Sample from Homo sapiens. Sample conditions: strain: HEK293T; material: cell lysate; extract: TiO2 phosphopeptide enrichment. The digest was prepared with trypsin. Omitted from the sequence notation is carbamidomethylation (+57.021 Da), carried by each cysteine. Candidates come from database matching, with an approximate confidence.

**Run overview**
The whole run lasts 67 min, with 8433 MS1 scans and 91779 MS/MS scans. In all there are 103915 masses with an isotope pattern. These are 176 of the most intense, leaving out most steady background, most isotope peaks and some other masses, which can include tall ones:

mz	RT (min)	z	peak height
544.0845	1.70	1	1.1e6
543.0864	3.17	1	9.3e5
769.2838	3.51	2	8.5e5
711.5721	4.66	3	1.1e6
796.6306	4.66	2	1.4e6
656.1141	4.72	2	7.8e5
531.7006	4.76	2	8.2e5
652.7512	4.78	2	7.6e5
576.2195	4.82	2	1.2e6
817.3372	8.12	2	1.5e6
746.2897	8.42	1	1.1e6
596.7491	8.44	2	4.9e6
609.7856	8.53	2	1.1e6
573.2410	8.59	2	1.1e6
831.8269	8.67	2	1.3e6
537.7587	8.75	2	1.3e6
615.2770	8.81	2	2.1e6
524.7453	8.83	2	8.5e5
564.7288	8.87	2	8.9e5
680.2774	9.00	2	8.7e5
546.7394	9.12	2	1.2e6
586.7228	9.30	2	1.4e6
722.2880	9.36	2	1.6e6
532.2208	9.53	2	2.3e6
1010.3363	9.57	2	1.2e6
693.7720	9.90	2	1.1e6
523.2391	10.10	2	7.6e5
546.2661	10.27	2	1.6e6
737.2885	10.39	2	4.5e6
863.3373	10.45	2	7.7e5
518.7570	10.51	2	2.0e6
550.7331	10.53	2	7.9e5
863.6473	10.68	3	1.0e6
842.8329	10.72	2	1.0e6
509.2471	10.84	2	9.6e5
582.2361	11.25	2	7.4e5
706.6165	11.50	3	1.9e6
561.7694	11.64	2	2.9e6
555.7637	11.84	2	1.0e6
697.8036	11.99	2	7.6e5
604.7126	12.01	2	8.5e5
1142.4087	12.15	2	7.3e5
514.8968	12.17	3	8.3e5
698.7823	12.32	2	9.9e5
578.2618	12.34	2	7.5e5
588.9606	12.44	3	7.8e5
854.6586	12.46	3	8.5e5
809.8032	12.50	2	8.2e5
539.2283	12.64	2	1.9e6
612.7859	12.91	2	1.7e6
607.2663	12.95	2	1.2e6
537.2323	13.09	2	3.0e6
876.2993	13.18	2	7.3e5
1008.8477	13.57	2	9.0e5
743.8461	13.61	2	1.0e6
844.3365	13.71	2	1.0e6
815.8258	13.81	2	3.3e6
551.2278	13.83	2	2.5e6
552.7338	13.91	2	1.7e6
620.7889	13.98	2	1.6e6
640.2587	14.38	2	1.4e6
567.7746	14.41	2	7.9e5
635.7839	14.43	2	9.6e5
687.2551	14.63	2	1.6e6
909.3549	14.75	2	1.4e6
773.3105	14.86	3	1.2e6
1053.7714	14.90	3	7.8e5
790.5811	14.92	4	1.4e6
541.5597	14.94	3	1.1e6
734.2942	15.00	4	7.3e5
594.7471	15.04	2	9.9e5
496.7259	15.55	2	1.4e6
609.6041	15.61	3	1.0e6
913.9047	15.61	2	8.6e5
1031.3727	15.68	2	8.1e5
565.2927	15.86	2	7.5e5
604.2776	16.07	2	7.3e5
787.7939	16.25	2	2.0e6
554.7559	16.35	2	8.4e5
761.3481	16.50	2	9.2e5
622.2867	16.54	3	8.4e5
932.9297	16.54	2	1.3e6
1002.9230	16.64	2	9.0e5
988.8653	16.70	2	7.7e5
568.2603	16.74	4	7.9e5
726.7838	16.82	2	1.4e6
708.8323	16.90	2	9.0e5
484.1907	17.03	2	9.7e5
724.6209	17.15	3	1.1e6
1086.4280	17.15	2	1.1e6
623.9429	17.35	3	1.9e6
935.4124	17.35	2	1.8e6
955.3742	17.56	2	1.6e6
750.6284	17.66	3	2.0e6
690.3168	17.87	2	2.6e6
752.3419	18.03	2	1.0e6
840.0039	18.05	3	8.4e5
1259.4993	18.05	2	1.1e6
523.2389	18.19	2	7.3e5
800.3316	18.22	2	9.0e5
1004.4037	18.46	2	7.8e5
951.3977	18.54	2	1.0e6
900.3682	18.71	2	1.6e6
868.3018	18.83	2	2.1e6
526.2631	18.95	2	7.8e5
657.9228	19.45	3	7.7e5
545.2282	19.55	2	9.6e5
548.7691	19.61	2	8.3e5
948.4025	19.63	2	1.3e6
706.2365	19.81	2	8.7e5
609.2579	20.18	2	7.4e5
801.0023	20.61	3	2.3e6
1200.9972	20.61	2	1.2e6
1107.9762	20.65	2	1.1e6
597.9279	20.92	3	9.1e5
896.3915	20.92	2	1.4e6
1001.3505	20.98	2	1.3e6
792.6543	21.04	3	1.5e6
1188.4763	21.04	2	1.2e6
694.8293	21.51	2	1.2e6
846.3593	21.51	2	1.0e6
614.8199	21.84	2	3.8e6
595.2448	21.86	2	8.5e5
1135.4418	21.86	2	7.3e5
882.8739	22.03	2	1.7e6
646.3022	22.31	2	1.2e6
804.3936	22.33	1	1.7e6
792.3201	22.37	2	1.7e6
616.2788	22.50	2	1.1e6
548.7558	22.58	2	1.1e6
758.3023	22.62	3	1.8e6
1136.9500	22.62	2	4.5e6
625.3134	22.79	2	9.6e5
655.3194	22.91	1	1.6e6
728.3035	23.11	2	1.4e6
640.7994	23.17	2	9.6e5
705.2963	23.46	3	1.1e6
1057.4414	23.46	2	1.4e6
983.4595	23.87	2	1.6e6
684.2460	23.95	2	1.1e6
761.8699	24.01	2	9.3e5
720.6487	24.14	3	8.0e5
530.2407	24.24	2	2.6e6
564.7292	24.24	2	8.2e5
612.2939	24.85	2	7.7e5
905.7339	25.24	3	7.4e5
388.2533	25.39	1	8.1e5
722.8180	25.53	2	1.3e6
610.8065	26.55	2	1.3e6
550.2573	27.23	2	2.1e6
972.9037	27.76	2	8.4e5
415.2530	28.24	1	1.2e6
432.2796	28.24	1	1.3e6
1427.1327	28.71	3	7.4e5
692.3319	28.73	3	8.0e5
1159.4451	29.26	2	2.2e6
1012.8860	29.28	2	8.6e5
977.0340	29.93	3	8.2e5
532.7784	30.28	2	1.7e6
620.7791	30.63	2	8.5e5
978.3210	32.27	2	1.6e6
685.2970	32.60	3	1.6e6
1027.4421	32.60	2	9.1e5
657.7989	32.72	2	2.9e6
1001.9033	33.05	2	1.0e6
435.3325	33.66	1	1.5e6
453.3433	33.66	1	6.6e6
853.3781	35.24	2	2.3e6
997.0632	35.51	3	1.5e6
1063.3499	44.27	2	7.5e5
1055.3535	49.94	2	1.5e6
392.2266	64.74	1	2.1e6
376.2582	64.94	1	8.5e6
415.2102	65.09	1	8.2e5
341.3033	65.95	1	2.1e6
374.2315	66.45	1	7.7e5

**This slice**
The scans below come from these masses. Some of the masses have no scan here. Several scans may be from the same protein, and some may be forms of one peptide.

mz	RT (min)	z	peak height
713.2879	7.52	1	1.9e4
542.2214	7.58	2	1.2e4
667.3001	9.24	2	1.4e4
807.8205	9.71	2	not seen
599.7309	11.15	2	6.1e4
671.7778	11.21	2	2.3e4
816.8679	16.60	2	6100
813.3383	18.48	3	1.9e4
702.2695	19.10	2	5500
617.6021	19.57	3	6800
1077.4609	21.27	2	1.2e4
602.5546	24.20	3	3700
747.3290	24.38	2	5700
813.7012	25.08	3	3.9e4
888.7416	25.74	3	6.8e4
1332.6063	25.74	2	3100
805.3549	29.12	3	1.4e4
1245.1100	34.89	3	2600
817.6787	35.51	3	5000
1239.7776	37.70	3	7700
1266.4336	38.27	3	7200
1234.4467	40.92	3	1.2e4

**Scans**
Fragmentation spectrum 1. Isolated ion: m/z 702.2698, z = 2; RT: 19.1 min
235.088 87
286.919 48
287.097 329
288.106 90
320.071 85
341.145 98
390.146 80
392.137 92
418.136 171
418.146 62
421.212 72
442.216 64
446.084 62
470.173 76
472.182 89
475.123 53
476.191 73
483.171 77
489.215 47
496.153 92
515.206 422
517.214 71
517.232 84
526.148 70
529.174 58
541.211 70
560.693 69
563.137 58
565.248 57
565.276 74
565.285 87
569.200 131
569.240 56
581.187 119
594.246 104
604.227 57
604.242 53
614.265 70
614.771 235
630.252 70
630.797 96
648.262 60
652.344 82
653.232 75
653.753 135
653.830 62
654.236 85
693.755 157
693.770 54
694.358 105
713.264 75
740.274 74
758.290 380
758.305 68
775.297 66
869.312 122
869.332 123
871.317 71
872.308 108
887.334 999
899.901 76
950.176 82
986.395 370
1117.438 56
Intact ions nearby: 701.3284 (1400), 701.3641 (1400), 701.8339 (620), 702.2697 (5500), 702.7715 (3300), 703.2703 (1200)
Explained peaks: 287.10 is b_3 | 341.15 is internal-ENP | 390.15 is a_4 | 418.14 is b_4 | 418.15 is y_2 | 489.22 is a_5 | 515.21 is y_3 | 517.21 is b_5 | 693.76 is precursor-NH3++ | 740.27 is y_5-H2O | 758.29 is y_5 | 775.30 is b_7 | 869.31 is y_6-H2O | 871.32 is b_8-H2O | 872.31 is b_8-NH3 | 887.33 is y_6 | 986.40 is b_9 | 1117.44 is y_8
Assignment: DGNMVEENPY(+79.97)R
Reliability: confident, 99%

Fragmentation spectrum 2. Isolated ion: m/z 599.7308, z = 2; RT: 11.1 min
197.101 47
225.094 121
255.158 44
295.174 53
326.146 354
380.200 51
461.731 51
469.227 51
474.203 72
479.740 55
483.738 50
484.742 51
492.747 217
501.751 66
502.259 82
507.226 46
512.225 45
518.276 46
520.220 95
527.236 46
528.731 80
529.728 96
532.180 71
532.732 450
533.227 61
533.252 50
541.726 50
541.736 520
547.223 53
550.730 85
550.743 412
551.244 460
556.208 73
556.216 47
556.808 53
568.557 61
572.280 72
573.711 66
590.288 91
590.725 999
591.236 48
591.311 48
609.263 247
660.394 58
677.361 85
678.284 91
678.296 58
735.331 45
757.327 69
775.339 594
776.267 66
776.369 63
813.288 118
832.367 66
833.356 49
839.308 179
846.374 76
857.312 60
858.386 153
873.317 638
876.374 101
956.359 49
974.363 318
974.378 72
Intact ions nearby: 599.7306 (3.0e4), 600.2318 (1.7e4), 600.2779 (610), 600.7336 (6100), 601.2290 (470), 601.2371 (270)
Explained peaks: 197.10 is a_2 | 326.15 is b_3 | 507.23 is y_9-H3PO4++ | 550.74 is precursor-H3PO4++ | 551.24 is precursor-H3PO4++ isotope | 556.22 is y_9++ | 590.73 is precursor-H2O++ | 609.26 is y_5 | 678.28 is y_6-H3PO4 | 775.34 is y_7-H3PO4 | 776.27 is y_6 | 857.31 is b_8-H3PO4 | 873.32 is y_7 | 956.36 is y_8-H2O | 974.36 is y_8
Assignment: SHTPS(+79.97)PTS(+79.97)PK
Reliability: probable, 85%
Close rivals: SHTPS(+79.97)PT(+79.97)SPK (unlikely, 10%)

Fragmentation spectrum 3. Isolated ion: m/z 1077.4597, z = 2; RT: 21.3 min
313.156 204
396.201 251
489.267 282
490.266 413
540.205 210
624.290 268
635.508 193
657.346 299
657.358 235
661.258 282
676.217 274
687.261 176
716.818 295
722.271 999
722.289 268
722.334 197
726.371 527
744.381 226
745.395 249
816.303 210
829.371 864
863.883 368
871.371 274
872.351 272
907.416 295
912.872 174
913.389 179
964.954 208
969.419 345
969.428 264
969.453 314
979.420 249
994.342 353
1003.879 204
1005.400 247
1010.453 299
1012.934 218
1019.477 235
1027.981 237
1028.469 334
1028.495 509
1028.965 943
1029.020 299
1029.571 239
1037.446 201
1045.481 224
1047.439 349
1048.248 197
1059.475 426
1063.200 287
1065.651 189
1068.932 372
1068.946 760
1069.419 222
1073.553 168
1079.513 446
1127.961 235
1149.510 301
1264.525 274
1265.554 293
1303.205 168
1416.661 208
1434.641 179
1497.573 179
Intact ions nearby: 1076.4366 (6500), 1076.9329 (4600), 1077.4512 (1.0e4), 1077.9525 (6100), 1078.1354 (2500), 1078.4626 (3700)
Explained peaks: 489.27 is y_5 | 624.29 is b_6-H3PO4 | 657.36 is y_7 | 716.82 is y_15++ | 722.27 is b_6 | 726.37 is y_8-H2O | 744.38 is y_8 | 829.37 is y_17++ | 863.88 is y_18-H3PO4++ | 872.35 is b_8-H2O | 907.42 is b_9-H3PO4 | 912.87 is y_18++ | 969.42 is y_19++ | 1005.40 is b_9 | 1012.93 is y_20++ | 1028.47 is precursor-H3PO4++ | 1045.48 is y_11-NH3 | 1068.95 is precursor-NH3++ | 1149.51 is y_12 | 1264.53 is y_13 | 1497.57 is b_14
Assignment: ESIS(+79.97)PQPADSACSSPAPSTGK
Reliability: confident, 99%

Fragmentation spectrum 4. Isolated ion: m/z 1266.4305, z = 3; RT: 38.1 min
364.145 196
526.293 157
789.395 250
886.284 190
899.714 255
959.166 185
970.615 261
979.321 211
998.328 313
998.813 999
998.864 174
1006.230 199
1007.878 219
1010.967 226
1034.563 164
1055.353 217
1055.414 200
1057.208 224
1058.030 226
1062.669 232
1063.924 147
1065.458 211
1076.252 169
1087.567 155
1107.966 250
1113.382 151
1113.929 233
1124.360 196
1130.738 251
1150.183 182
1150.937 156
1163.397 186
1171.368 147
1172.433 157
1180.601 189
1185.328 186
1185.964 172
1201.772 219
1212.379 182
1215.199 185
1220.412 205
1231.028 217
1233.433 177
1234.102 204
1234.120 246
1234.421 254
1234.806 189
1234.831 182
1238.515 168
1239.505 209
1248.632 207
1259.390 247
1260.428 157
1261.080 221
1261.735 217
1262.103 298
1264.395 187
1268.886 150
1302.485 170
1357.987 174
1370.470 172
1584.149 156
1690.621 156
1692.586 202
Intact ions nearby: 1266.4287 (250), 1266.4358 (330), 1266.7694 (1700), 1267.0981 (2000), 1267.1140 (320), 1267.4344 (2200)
Explained peaks: 364.15 is b_3 | 998.81 is y_17++ | 1055.35 is y_18++ | 1260.43 is precursor-H2O+++ | 1370.47 is y_24++
Assignment: FSEMMNNM(+15.99)GGDEDVDLPEVDGADDDS(+79.97)QDS(+79.97)DDEK
Reliability: unlikely, 25%
Close rivals: FSEMM(+15.99)NNMGGDEDVDLPEVDGADDDS(+79.97)QDS(+79.97)DDEK (unlikely, 20%); FSEM(+15.99)MNNMGGDEDVDLPEVDGADDDS(+79.97)QDS(+79.97)DDEK (unlikely, 15%); something else (possible, 40%)

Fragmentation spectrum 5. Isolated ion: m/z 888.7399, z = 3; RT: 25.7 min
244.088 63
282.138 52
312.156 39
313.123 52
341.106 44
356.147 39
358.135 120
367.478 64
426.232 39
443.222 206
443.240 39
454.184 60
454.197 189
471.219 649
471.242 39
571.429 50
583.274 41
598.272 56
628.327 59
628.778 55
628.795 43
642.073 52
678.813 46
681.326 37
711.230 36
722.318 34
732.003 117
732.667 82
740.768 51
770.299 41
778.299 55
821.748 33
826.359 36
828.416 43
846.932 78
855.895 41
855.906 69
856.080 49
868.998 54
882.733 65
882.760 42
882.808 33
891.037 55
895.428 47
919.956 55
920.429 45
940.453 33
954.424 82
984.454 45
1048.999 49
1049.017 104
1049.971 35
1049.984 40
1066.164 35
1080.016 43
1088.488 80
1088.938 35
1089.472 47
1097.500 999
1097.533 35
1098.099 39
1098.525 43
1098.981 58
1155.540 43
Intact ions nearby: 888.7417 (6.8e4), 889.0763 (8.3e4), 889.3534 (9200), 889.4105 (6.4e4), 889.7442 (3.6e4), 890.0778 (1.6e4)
Explained peaks: 244.09 is b_3 | 341.11 is b_4-NH3 | 356.15 is internal-PEE | 358.14 is b_4 | 443.22 is a_5 | 454.20 is b_5-NH3 | 471.22 is b_5 | 678.81 is y_12++ | 722.32 is y_13++ | 826.36 is b_8 | 855.91 is y_16++ | 856.08 is precursor-H3PO4+++ | 882.73 is precursor-H2O+++ | 954.42 is b_9 | 984.45 is y_18++ | 1088.49 is y_20-H2O++ | 1097.50 is y_20++
Assignment: AGDNIPEEQPVASTPTTVS(+79.97)DGENKK
Reliability: possible, 50%
Close rivals: AGDNIPEEQPVAST(+79.97)PTTVSDGENKK (unlikely, 15%); AGDNIPEEQPVASTPTT(+79.97)VSDGENKK (unlikely, 10%); AGDNIPEEQPVASTPT(+79.97)TVSDGENKK (unlikely, 5%); something else (unlikely, 20%)

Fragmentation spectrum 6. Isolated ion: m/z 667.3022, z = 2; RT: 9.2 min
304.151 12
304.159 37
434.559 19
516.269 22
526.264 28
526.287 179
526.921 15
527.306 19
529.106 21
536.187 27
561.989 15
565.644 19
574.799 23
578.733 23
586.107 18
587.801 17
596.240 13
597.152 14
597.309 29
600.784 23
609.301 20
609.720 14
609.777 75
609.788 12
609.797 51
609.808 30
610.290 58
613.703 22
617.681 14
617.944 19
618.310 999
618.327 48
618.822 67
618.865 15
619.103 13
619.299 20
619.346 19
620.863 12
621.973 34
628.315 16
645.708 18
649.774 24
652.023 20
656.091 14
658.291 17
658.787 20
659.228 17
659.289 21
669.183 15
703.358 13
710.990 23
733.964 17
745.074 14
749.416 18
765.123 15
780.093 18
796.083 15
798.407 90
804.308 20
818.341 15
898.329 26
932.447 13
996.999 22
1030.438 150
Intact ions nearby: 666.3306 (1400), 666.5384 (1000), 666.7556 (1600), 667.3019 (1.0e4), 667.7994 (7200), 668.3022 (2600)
Explained peaks: 304.16 is y_2 | 526.29 is y_9++ | 536.19 is b_4 | 600.78 is y_10-H2O++ | 609.79 is y_10++ | 618.31 is precursor-H3PO4++ | 658.29 is precursor-H2O++ | 658.79 is precursor-NH3++ | 659.29 is precursor-NH3++ isotope | 798.41 is y_7 | 818.34 is b_7 | 932.45 is b_9-H3PO4 | 1030.44 is b_9
Assignment: DS(+79.97)PRPGKPDER
Reliability: probable, 95%

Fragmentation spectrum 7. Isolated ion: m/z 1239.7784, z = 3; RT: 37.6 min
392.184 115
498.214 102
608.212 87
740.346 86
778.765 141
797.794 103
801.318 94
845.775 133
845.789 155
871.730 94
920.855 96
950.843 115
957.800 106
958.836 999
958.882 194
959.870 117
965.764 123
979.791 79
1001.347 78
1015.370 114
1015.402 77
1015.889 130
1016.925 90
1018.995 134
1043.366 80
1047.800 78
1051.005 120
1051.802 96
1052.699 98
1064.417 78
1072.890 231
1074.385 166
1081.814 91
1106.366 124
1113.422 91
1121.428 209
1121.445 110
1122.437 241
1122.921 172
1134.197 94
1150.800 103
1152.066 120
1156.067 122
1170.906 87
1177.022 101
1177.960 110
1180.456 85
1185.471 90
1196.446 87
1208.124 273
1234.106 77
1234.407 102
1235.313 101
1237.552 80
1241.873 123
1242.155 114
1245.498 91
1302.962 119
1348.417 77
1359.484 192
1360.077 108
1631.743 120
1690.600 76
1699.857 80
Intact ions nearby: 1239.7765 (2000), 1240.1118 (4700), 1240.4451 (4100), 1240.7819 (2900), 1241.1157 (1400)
Explained peaks: 608.21 is b_5-H2O | 845.79 is y_15++ | 958.84 is y_17++ | 1001.35 is b_8 | 1015.37 is y_18++ | 1072.89 is y_19++ | 1113.42 is y_20-H2O++ | 1122.44 is y_20++ | 1234.11 is precursor-NH3+++ | 1348.42 is y_11 | 1359.48 is b_12 | 1690.60 is y_15
Assignment: FSEMMNNM(+15.99)GGDEDVDLPEVDGADDDSQDS(+79.97)DDEK
Reliability: unlikely, 30%
Close rivals: FSEM(+15.99)MNNMGGDEDVDLPEVDGADDDS(+79.97)QDSDDEK (unlikely, 20%); FSEMM(+15.99)NNMGGDEDVDLPEVDGADDDSQDS(+79.97)DDEK (unlikely, 20%); FSEM(+15.99)MNNMGGDEDVDLPEVDGADDDSQDS(+79.97)DDEK (unlikely, 15%)

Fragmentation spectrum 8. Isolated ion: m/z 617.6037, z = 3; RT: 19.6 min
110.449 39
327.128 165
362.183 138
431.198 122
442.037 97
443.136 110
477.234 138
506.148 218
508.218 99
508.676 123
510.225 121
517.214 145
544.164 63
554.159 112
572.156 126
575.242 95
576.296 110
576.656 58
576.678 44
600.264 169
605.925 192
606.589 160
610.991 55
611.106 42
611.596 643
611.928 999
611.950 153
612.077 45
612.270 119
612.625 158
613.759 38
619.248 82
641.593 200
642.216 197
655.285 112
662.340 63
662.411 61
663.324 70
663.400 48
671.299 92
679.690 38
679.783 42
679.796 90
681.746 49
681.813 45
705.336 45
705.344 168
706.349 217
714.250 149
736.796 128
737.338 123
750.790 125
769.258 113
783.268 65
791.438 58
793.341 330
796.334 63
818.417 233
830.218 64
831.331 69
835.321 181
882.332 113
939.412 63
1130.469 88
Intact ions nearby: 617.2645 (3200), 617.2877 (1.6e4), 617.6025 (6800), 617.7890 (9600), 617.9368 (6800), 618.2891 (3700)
Explained peaks: 362.18 is b_3-NH3 | 508.68 is b_7-NH3++ | 576.30 is y_6 | 611.60 is precursor-H2O+++ | 611.93 is precursor-NH3+++ | 679.78 is y_11++ | 705.34 is y_7 | 736.80 is y_12++ | 750.79 is b_12-H2O++ | 793.34 is y_13++ | 818.42 is y_8
Assignment: QHLNCY(+79.97)HLEEGGVSK
Reliability: probable, 90%

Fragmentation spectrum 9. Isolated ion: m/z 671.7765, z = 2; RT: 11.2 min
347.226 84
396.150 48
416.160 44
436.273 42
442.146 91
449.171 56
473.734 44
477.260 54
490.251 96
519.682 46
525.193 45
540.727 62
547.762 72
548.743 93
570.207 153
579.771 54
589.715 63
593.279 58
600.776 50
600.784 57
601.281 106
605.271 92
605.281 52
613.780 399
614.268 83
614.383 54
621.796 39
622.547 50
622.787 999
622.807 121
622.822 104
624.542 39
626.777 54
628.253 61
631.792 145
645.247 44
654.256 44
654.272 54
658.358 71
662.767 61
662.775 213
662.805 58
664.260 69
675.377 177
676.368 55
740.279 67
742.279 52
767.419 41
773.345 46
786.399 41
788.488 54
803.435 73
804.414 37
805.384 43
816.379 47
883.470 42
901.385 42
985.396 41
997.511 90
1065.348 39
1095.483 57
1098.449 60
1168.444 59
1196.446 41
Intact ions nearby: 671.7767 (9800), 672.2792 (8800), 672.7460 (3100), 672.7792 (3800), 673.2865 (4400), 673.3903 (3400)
Explained peaks: 347.23 is y_3 | 442.15 is b_4 | 570.21 is b_5 | 589.72 is b_11-H2O++ | 622.79 is precursor-H3PO4++ | 628.25 is y_11++ | 654.27 is y_6-H2O | 662.78 is precursor-H2O++ | 675.38 is y_7-H3PO4 | 740.28 is b_7-H3PO4 | 773.35 is y_7 | 803.44 is y_8-H3PO4 | 901.39 is y_8 | 985.40 is b_10-H3PO4 | 997.51 is y_10-H3PO4 | 1065.35 is b_10-H2O | 1095.48 is y_10 | 1098.45 is b_11-H3PO4 | 1168.44 is a_11 | 1196.45 is b_11
Assignment: SCGHQTS(+79.97)ASSLK
Reliability: possible, 40%
Close rivals: SCGHQTSAS(+79.97)SLK (unlikely, 35%); SCGHQT(+79.97)SASSLK (unlikely, 20%)

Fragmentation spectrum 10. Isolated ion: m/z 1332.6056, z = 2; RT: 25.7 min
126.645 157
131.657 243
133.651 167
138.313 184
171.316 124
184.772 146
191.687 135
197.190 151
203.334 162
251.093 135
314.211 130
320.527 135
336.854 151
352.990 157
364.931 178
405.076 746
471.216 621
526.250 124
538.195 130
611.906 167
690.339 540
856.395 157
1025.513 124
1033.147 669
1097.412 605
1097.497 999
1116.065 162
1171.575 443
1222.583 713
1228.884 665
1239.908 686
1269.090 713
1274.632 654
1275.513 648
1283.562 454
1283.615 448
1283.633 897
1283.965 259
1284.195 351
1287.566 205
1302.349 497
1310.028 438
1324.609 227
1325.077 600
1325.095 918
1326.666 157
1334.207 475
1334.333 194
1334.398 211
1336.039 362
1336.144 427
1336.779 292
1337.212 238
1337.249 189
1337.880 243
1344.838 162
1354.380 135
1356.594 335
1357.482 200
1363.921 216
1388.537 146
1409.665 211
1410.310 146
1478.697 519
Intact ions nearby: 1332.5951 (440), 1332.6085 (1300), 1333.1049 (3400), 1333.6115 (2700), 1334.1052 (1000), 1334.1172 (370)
Explained peaks: 471.22 is b_5 | 690.34 is y_6 | 1097.50 is y_20++ | 1283.62 is precursor-H3PO4++ | 1356.59 is y_12 | 1409.67 is b_14
Assignment: AGDNIPEEQPVASTPTTVS(+79.97)DGENKK
Reliability: possible, 50%
Close rivals: something else (possible, 50%)

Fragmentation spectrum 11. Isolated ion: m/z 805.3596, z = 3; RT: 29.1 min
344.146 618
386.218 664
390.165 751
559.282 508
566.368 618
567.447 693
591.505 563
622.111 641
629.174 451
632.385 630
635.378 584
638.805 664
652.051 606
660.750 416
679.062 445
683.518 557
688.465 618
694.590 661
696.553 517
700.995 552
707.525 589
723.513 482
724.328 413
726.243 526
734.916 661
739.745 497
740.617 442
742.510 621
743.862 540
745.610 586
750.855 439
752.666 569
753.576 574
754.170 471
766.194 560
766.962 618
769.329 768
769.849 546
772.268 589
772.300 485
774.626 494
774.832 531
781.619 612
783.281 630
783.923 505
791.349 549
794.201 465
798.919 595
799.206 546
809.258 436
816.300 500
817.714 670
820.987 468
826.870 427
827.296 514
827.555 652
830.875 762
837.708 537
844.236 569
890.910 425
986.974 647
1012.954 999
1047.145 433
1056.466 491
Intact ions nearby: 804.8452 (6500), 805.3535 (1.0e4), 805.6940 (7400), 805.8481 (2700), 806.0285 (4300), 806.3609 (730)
Explained peaks: 390.17 is b_5 | 769.85 is y_14++ | 826.87 is y_15++ | 890.91 is y_17++ | 1012.95 is y_19++ | 1056.47 is y_20++
Assignment: TGSGSPFAGNS(+79.97)PAREGEQDAASLK
Reliability: possible, 40%
Close rivals: TGSGSPFAGNSPAREGEQDAAS(+79.97)LK (unlikely, 15%); something else (possible, 45%)

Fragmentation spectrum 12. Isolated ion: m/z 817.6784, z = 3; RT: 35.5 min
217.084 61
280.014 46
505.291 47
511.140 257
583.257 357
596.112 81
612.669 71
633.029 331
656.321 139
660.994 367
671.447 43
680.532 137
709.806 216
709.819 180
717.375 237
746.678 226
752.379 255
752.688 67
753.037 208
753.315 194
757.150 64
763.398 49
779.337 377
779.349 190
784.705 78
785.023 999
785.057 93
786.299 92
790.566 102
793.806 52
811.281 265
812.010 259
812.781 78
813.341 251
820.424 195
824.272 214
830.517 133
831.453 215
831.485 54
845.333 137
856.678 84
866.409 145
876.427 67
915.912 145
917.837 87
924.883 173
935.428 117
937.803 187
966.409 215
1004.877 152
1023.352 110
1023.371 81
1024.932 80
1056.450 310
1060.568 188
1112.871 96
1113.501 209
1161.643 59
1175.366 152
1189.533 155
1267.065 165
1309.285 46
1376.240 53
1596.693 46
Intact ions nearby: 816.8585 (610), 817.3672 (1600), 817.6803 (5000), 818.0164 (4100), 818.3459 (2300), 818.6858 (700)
Explained peaks: 709.82 is y_11++ | 717.38 is y_5 | 753.32 is b_6 | 785.02 is precursor-H3PO4+++ | 811.28 is b_13++ | 812.01 is precursor-NH3+++ | 866.41 is b_7 | 915.91 is y_15-H3PO4++ | 935.43 is b_8-H3PO4 | 1189.53 is y_9
Assignment: KNS(+79.97)ITEIS(+79.97)DNEDDLLEYHR
Reliability: possible, 60%
Close rivals: KNSIT(+79.97)EIS(+79.97)DNEDDLLEYHR (unlikely, 25%); KNS(+79.97)IT(+79.97)EISDNEDDLLEYHR (unlikely, 5%)

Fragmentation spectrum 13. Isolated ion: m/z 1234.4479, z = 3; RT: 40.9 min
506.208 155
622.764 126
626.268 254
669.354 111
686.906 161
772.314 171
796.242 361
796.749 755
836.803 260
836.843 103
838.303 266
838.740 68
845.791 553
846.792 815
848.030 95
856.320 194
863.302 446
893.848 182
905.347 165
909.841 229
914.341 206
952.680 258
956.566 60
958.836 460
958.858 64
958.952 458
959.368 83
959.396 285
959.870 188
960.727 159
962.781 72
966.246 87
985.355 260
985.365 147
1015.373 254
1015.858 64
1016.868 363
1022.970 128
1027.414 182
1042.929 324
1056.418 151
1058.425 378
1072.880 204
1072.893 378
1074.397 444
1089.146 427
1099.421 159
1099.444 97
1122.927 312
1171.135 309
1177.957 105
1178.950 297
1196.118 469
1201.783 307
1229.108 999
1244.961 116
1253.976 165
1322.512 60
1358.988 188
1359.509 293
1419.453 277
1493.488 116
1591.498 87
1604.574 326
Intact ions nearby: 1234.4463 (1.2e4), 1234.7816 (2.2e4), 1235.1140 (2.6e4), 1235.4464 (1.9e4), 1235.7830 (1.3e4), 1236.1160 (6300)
Explained peaks: 506.21 is y_4 | 796.24 is y_14++ | 845.79 is y_15++ | 905.35 is y_8-H3PO4 | 909.84 is y_17-H3PO4++ | 958.84 is y_17++ | 985.36 is b_8 | 1015.37 is y_18++ | 1072.89 is y_19++ | 1099.42 is b_10 | 1201.78 is precursor-H3PO4+++ | 1358.99 is y_25++ | 1419.45 is y_12 | 1493.49 is y_14-H3PO4 | 1591.50 is y_14
Assignment: FSEMMNNMGGDEDVDLPEVDGADDDS(+79.97)QDSDDEK
Reliability: likely, 70%
Close rivals: FSEMMNNMGGDEDVDLPEVDGADDDSQDS(+79.97)DDEK (unlikely, 20%)

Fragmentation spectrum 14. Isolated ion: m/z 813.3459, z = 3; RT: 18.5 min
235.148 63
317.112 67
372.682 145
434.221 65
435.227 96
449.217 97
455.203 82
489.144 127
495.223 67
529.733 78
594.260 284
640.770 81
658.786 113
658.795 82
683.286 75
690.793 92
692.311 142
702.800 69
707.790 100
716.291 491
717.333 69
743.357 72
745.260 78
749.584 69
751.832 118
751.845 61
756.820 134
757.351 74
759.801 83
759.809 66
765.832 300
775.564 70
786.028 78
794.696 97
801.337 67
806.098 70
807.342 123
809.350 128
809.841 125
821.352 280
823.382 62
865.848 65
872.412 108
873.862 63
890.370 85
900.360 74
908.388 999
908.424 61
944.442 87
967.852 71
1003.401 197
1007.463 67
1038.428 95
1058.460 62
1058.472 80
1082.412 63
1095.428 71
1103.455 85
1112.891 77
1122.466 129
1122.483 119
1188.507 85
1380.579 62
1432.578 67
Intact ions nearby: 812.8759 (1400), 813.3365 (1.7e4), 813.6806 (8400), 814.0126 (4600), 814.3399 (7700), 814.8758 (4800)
Explained peaks: 434.22 is y_4 | 495.22 is y_9-H2O++ | 529.73 is b_9++ | 594.26 is b_10++ | 658.79 is b_11++ | 690.79 is y_12++ | 692.31 is y_6 | 707.79 is b_12-NH3++ | 716.29 is b_12++ | 743.36 is b_6 | 756.82 is b_13-H2O++ | 765.83 is b_13++ | 807.34 is precursor-H2O+++ | 809.35 is b_14++ | 821.35 is y_7 | 872.41 is b_7 | 873.86 is b_15++ | 890.37 is y_8-H2O | 908.39 is y_8 | 1007.46 is y_9 | 1038.43 is b_18++ | 1058.46 is b_9 | 1122.48 is y_10 | 1380.58 is y_12
Assignment: KVEEEQEADEEDVSEEEAESK
Reliability: confident, 99%

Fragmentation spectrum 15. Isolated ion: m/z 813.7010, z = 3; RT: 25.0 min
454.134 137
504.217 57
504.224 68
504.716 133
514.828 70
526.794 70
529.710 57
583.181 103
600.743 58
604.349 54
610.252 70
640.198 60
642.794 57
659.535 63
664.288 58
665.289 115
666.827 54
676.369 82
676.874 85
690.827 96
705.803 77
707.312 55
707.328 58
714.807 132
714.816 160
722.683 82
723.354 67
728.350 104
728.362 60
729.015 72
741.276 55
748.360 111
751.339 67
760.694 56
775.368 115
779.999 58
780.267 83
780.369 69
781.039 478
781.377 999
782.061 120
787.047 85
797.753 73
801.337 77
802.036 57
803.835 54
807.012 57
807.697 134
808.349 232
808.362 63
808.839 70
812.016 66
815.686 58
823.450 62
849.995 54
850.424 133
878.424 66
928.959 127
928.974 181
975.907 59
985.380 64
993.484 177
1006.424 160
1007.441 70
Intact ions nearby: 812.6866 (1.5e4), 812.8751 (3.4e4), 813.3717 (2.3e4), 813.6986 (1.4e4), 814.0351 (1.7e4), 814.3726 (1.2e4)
Explained peaks: 454.13 is b_4 | 583.18 is b_5 | 604.35 is y_12++ | 640.20 is b_6 | 676.37 is y_14++ | 676.87 is y_14++ isotope | 781.04 is precursor-H3PO4+++ | 781.38 is precursor-H3PO4+++ isotope | 807.70 is precursor-H2O+++ | 928.96 is y_19++ | 993.48 is y_20++
Assignment: T(+79.97)GSQEGTSMEGSRPAAPAEPGTLK
Reliability: unlikely, 30%
Close rivals: TGS(+79.97)QEGTSMEGSRPAAPAEPGTLK (unlikely, 30%); something else (possible, 40%)

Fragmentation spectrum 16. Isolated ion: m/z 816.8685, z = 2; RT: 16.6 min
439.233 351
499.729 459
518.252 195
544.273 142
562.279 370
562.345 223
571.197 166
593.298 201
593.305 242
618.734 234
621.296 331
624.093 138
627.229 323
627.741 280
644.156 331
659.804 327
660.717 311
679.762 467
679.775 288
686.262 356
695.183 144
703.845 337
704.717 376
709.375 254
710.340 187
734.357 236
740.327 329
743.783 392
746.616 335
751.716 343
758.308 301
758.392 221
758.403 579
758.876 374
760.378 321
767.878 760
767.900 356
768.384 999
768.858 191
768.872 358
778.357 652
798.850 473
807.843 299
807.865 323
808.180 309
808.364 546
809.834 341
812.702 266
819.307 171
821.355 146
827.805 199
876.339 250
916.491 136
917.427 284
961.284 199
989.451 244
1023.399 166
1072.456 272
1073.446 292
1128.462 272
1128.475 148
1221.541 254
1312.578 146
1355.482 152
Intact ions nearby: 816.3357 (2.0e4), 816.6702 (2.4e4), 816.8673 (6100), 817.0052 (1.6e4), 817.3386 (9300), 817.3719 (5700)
Explained peaks: 544.27 is y_6-H2O | 562.28 is y_6 | 593.31 is a_6 | 621.30 is b_6 | 758.40 is y_8 | 767.88 is precursor-H3PO4++ | 768.38 is precursor-H3PO4++ isotope | 807.87 is precursor-H2O++ | 808.36 is precursor-NH3++ | 1128.48 is b_11 | 1312.58 is b_13
Assignment: PEGSLHS(+79.97)SPVGPSSSK
Reliability: unlikely, 30%
Close rivals: PEGSLHSS(+79.97)PVGPSSSK (unlikely, 20%); something else (possible, 50%)

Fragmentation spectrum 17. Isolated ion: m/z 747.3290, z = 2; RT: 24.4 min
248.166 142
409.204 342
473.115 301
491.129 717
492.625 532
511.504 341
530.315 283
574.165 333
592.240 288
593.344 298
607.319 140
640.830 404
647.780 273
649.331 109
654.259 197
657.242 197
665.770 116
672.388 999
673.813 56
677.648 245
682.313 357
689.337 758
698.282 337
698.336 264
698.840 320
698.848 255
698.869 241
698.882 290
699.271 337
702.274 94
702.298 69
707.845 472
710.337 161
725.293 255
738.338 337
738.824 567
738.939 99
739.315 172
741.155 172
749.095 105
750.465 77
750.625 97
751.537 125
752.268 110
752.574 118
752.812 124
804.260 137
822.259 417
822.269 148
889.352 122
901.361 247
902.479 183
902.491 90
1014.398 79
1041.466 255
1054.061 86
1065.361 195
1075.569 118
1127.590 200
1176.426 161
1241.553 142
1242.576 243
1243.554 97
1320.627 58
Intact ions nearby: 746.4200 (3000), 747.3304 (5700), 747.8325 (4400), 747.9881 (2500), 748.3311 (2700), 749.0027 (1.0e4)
Explained peaks: 473.12 is b_4-H2O | 491.13 is b_4 | 574.17 is b_5-H2O | 640.83 is y_12-H3PO4++ | 672.39 is y_6 | 698.34 is precursor-H3PO4++ | 698.84 is precursor-H3PO4++ isotope | 738.34 is precursor-H2O++ | 738.82 is precursor-NH3++ | 804.26 is b_7-H2O | 822.27 is b_7 | 902.48 is y_8 | 1014.40 is b_9-H2O | 1241.55 is y_11
Assignment: DHS(+79.97)ATTEPLDVTK
Reliability: probable, 85%
Close rivals: DHSAT(+79.97)TEPLDVTK (unlikely, 5%)

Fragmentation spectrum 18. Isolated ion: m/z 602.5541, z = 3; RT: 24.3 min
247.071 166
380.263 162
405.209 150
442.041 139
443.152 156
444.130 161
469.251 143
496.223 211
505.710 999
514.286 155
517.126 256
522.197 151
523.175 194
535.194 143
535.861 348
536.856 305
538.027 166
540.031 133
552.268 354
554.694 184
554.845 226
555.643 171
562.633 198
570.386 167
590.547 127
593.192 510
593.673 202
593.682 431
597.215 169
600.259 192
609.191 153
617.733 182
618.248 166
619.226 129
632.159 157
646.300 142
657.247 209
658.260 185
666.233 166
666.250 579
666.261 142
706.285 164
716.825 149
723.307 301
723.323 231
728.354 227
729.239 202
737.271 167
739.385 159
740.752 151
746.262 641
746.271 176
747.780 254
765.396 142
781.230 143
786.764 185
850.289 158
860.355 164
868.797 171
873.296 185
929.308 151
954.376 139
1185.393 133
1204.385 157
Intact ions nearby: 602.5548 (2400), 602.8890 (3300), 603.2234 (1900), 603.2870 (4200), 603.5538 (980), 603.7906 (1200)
Explained peaks: 535.86 is y_12+++ | 617.73 is y_9++ | 657.25 is y_10-H2O++ | 666.25 is y_10++ | 706.29 is y_6-NH3 | 723.31 is y_6 | 737.27 is y_11-H2O++ | 746.27 is y_11++
Assignment: AENCPY(+79.97)MHGDFPCK
Reliability: probable, 90%

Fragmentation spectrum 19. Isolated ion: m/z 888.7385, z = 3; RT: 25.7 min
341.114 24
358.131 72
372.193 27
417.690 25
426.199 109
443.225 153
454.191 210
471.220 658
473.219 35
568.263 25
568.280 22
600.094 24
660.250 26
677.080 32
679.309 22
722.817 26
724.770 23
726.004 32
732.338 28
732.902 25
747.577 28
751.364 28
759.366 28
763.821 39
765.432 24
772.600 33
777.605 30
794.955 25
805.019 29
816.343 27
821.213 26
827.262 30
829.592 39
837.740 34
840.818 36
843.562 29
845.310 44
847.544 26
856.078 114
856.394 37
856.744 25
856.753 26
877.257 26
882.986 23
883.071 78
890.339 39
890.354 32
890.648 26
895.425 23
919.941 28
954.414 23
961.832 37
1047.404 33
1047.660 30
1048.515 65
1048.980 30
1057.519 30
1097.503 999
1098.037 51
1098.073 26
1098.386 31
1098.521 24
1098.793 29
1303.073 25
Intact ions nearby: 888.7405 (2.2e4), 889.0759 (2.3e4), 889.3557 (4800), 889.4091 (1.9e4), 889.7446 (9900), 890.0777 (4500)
Explained peaks: 341.11 is b_4-NH3 | 358.13 is b_4 | 443.23 is a_5 | 454.19 is b_5-NH3 | 471.22 is b_5 | 568.28 is b_6 | 679.31 is b_7-H2O | 759.37 is y_7-H3PO4 | 856.08 is precursor-H3PO4+++ | 883.07 is precursor-NH3+++ | 919.94 is y_17++ | 954.41 is b_9 | 1048.52 is y_20-H3PO4++ | 1048.98 is y_19++ | 1097.50 is y_20++
Assignment: AGDNIPEEQPVASTPTTVS(+79.97)DGENKK
Reliability: possible, 45%
Close rivals: AGDNIPEEQPVAST(+79.97)PTTVSDGENKK (unlikely, 20%); AGDNIPEEQPVAS(+79.97)TPTTVSDGENKK (unlikely, 10%); AGDNIPEEQPVASTPT(+79.97)TVSDGENKK (unlikely, 10%); something else (unlikely, 15%)

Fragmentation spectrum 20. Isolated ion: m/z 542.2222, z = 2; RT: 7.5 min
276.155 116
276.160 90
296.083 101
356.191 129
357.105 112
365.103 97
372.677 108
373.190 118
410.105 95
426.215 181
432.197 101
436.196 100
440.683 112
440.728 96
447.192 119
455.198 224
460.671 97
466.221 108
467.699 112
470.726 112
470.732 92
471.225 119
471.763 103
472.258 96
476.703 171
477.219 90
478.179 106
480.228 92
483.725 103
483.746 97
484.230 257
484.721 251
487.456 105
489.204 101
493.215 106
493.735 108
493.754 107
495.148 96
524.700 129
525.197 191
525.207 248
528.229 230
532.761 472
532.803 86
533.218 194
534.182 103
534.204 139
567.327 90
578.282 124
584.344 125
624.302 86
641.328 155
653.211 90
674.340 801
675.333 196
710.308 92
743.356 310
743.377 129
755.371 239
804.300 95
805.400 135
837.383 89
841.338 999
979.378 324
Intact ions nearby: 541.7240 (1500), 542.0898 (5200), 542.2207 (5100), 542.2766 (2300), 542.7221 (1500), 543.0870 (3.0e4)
Explained peaks: 276.16 is y_2 | 410.11 is b_3 | 495.15 is internal-S(+79.97)PTE | 528.23 is internal-PTEAE | 533.22 is precursor-H2O++ | 674.34 is y_6 | 710.31 is b_7-H3PO4 | 743.36 is y_7-H3PO4 | 841.34 is y_7
Assignment: NQS(+79.97)PTEAEK
Reliability: unlikely, 30%
Close rivals: something else (likely, 70%)

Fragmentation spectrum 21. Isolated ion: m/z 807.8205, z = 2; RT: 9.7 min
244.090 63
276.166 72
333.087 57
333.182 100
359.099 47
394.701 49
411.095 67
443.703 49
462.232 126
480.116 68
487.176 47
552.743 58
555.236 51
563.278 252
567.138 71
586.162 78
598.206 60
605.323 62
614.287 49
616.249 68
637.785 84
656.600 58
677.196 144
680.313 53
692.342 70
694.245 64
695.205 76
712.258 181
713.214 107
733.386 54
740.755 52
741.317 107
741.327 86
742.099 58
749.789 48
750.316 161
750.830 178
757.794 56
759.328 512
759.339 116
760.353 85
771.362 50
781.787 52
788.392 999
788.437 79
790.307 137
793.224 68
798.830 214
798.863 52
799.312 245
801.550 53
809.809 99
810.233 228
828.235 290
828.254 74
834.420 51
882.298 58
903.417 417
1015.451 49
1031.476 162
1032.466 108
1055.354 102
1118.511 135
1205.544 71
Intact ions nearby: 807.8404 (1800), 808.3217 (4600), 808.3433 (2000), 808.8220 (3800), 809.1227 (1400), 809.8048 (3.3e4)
Explained peaks: 695.21 is b_5-H2O | 713.21 is b_5 | 771.36 is y_7-NH3 | 788.39 is y_7 | 798.83 is precursor-H2O++ | 799.31 is precursor-NH3++ | 810.23 is b_6-NH3 | 1031.48 is y_9
Assignment: T(+79.97)ELCENVDPNSEK
Reliability: probable, 90%

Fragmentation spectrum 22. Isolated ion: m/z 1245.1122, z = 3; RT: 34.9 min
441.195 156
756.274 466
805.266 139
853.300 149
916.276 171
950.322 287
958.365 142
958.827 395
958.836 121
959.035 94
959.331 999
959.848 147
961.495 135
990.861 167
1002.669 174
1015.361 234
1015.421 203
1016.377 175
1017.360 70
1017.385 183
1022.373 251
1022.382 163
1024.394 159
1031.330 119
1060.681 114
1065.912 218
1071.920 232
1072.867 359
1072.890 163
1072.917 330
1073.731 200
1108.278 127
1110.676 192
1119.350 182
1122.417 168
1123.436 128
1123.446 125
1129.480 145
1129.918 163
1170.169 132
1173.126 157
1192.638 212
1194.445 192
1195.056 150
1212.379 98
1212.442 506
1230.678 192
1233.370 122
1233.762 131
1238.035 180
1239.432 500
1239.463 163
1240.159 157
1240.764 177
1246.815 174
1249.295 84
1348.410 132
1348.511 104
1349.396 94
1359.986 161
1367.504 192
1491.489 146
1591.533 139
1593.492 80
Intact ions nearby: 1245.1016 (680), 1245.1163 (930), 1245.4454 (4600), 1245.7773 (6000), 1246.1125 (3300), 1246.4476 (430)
Explained peaks: 441.20 is internal-PEVD | 756.27 is b_6 | 853.30 is b_7-NH3 | 916.28 is y_7 | 950.32 is y_17-NH3++ | 958.83 is y_17++ | 1015.36 is y_18++ | 1017.36 is b_8 | 1072.89 is y_19++ | 1122.42 is y_20++ | 1212.44 is precursor-H3PO4+++ | 1233.37 is y_10 | 1239.43 is precursor-NH3+++ | 1348.41 is y_11
Assignment: FSEMM(+15.99)NNM(+15.99)GGDEDVDLPEVDGADDDSQDS(+79.97)DDEK
Reliability: unlikely, 30%
Close rivals: FSEM(+15.99)MNNM(+15.99)GGDEDVDLPEVDGADDDSQDS(+79.97)DDEK (unlikely, 25%); FSEM(+15.99)M(+15.99)NNMGGDEDVDLPEVDGADDDSQDS(+79.97)DDEK (unlikely, 15%); FSEM(+15.99)MNNM(+15.99)GGDEDVDLPEVDGADDDS(+79.97)QDSDDEK (unlikely, 15%)

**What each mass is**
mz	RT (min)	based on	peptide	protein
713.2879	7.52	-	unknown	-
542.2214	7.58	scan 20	NQS(+79.97)PTEAEK (only a guess)	NUP88, if the peptide is right
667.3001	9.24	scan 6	DS(+79.97)PRPGKPDER	CTDP1
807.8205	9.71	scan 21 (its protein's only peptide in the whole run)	T(+79.97)ELCENVDPNSEK	GRM7 (rests on one peptide)
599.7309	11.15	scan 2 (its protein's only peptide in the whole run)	SHTPS(+79.97)PTS(+79.97)PK (site uncertain)	CAP2 (rests on one peptide)
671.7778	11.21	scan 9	SCGHQTS(+79.97)ASSLK (site uncertain)	RRAGC
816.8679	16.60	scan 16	PEGSLHS(+79.97)SPVGPSSSK (only a guess)	ZC3H4, if the peptide is right
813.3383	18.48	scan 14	KVEEEQEADEEDVSEEEAESK	TMX1
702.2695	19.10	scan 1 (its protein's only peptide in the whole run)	DGNMVEENPY(+79.97)R	TRMT1L (rests on one peptide)
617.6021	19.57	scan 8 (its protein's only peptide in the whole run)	QHLNCY(+79.97)HLEEGGVSK	ZNF131 (rests on one peptide)
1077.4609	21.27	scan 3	ESIS(+79.97)PQPADSACSSPAPSTGK	SENP6
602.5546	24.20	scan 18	AENCPY(+79.97)MHGDFPCK	ZC3H4
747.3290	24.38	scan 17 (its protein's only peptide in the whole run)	DHS(+79.97)ATTEPLDVTK (site uncertain)	TTBK2 (rests on one peptide)
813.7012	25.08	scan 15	T(+79.97)GSQEGTSMEGSRPAAPAEPGTLK (only a guess)	HID1, if the peptide is right
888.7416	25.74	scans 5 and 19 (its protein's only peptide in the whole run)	AGDNIPEEQPVASTPTTVS(+79.97)DGENKK (site uncertain)	TMX2 (rests on one peptide)
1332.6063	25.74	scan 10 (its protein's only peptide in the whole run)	AGDNIPEEQPVASTPTTVS(+79.97)DGENKK (uncertain)	TMX2, if the peptide is right (rests on one peptide)
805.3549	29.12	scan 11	TGSGSPFAGNS(+79.97)PAREGEQDAASLK (only a guess)	ZC3H4, if the peptide is right
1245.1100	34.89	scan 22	FSEMM(+15.99)NNM(+15.99)GGDEDVDLPEVDGADDDSQDS(+79.97)DDEK (site uncertain)	PTGES3
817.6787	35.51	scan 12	KNS(+79.97)ITEIS(+79.97)DNEDDLLEYHR (site uncertain)	PHLDB1
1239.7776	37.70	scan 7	FSEMMNNM(+15.99)GGDEDVDLPEVDGADDDSQDS(+79.97)DDEK (site uncertain)	PTGES3
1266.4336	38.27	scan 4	FSEMMNNM(+15.99)GGDEDVDLPEVDGADDDS(+79.97)QDS(+79.97)DDEK (only a guess)	PTGES3, if the peptide is right
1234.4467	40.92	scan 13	FSEMMNNMGGDEDVDLPEVDGADDDS(+79.97)QDSDDEK (site uncertain)	PTGES3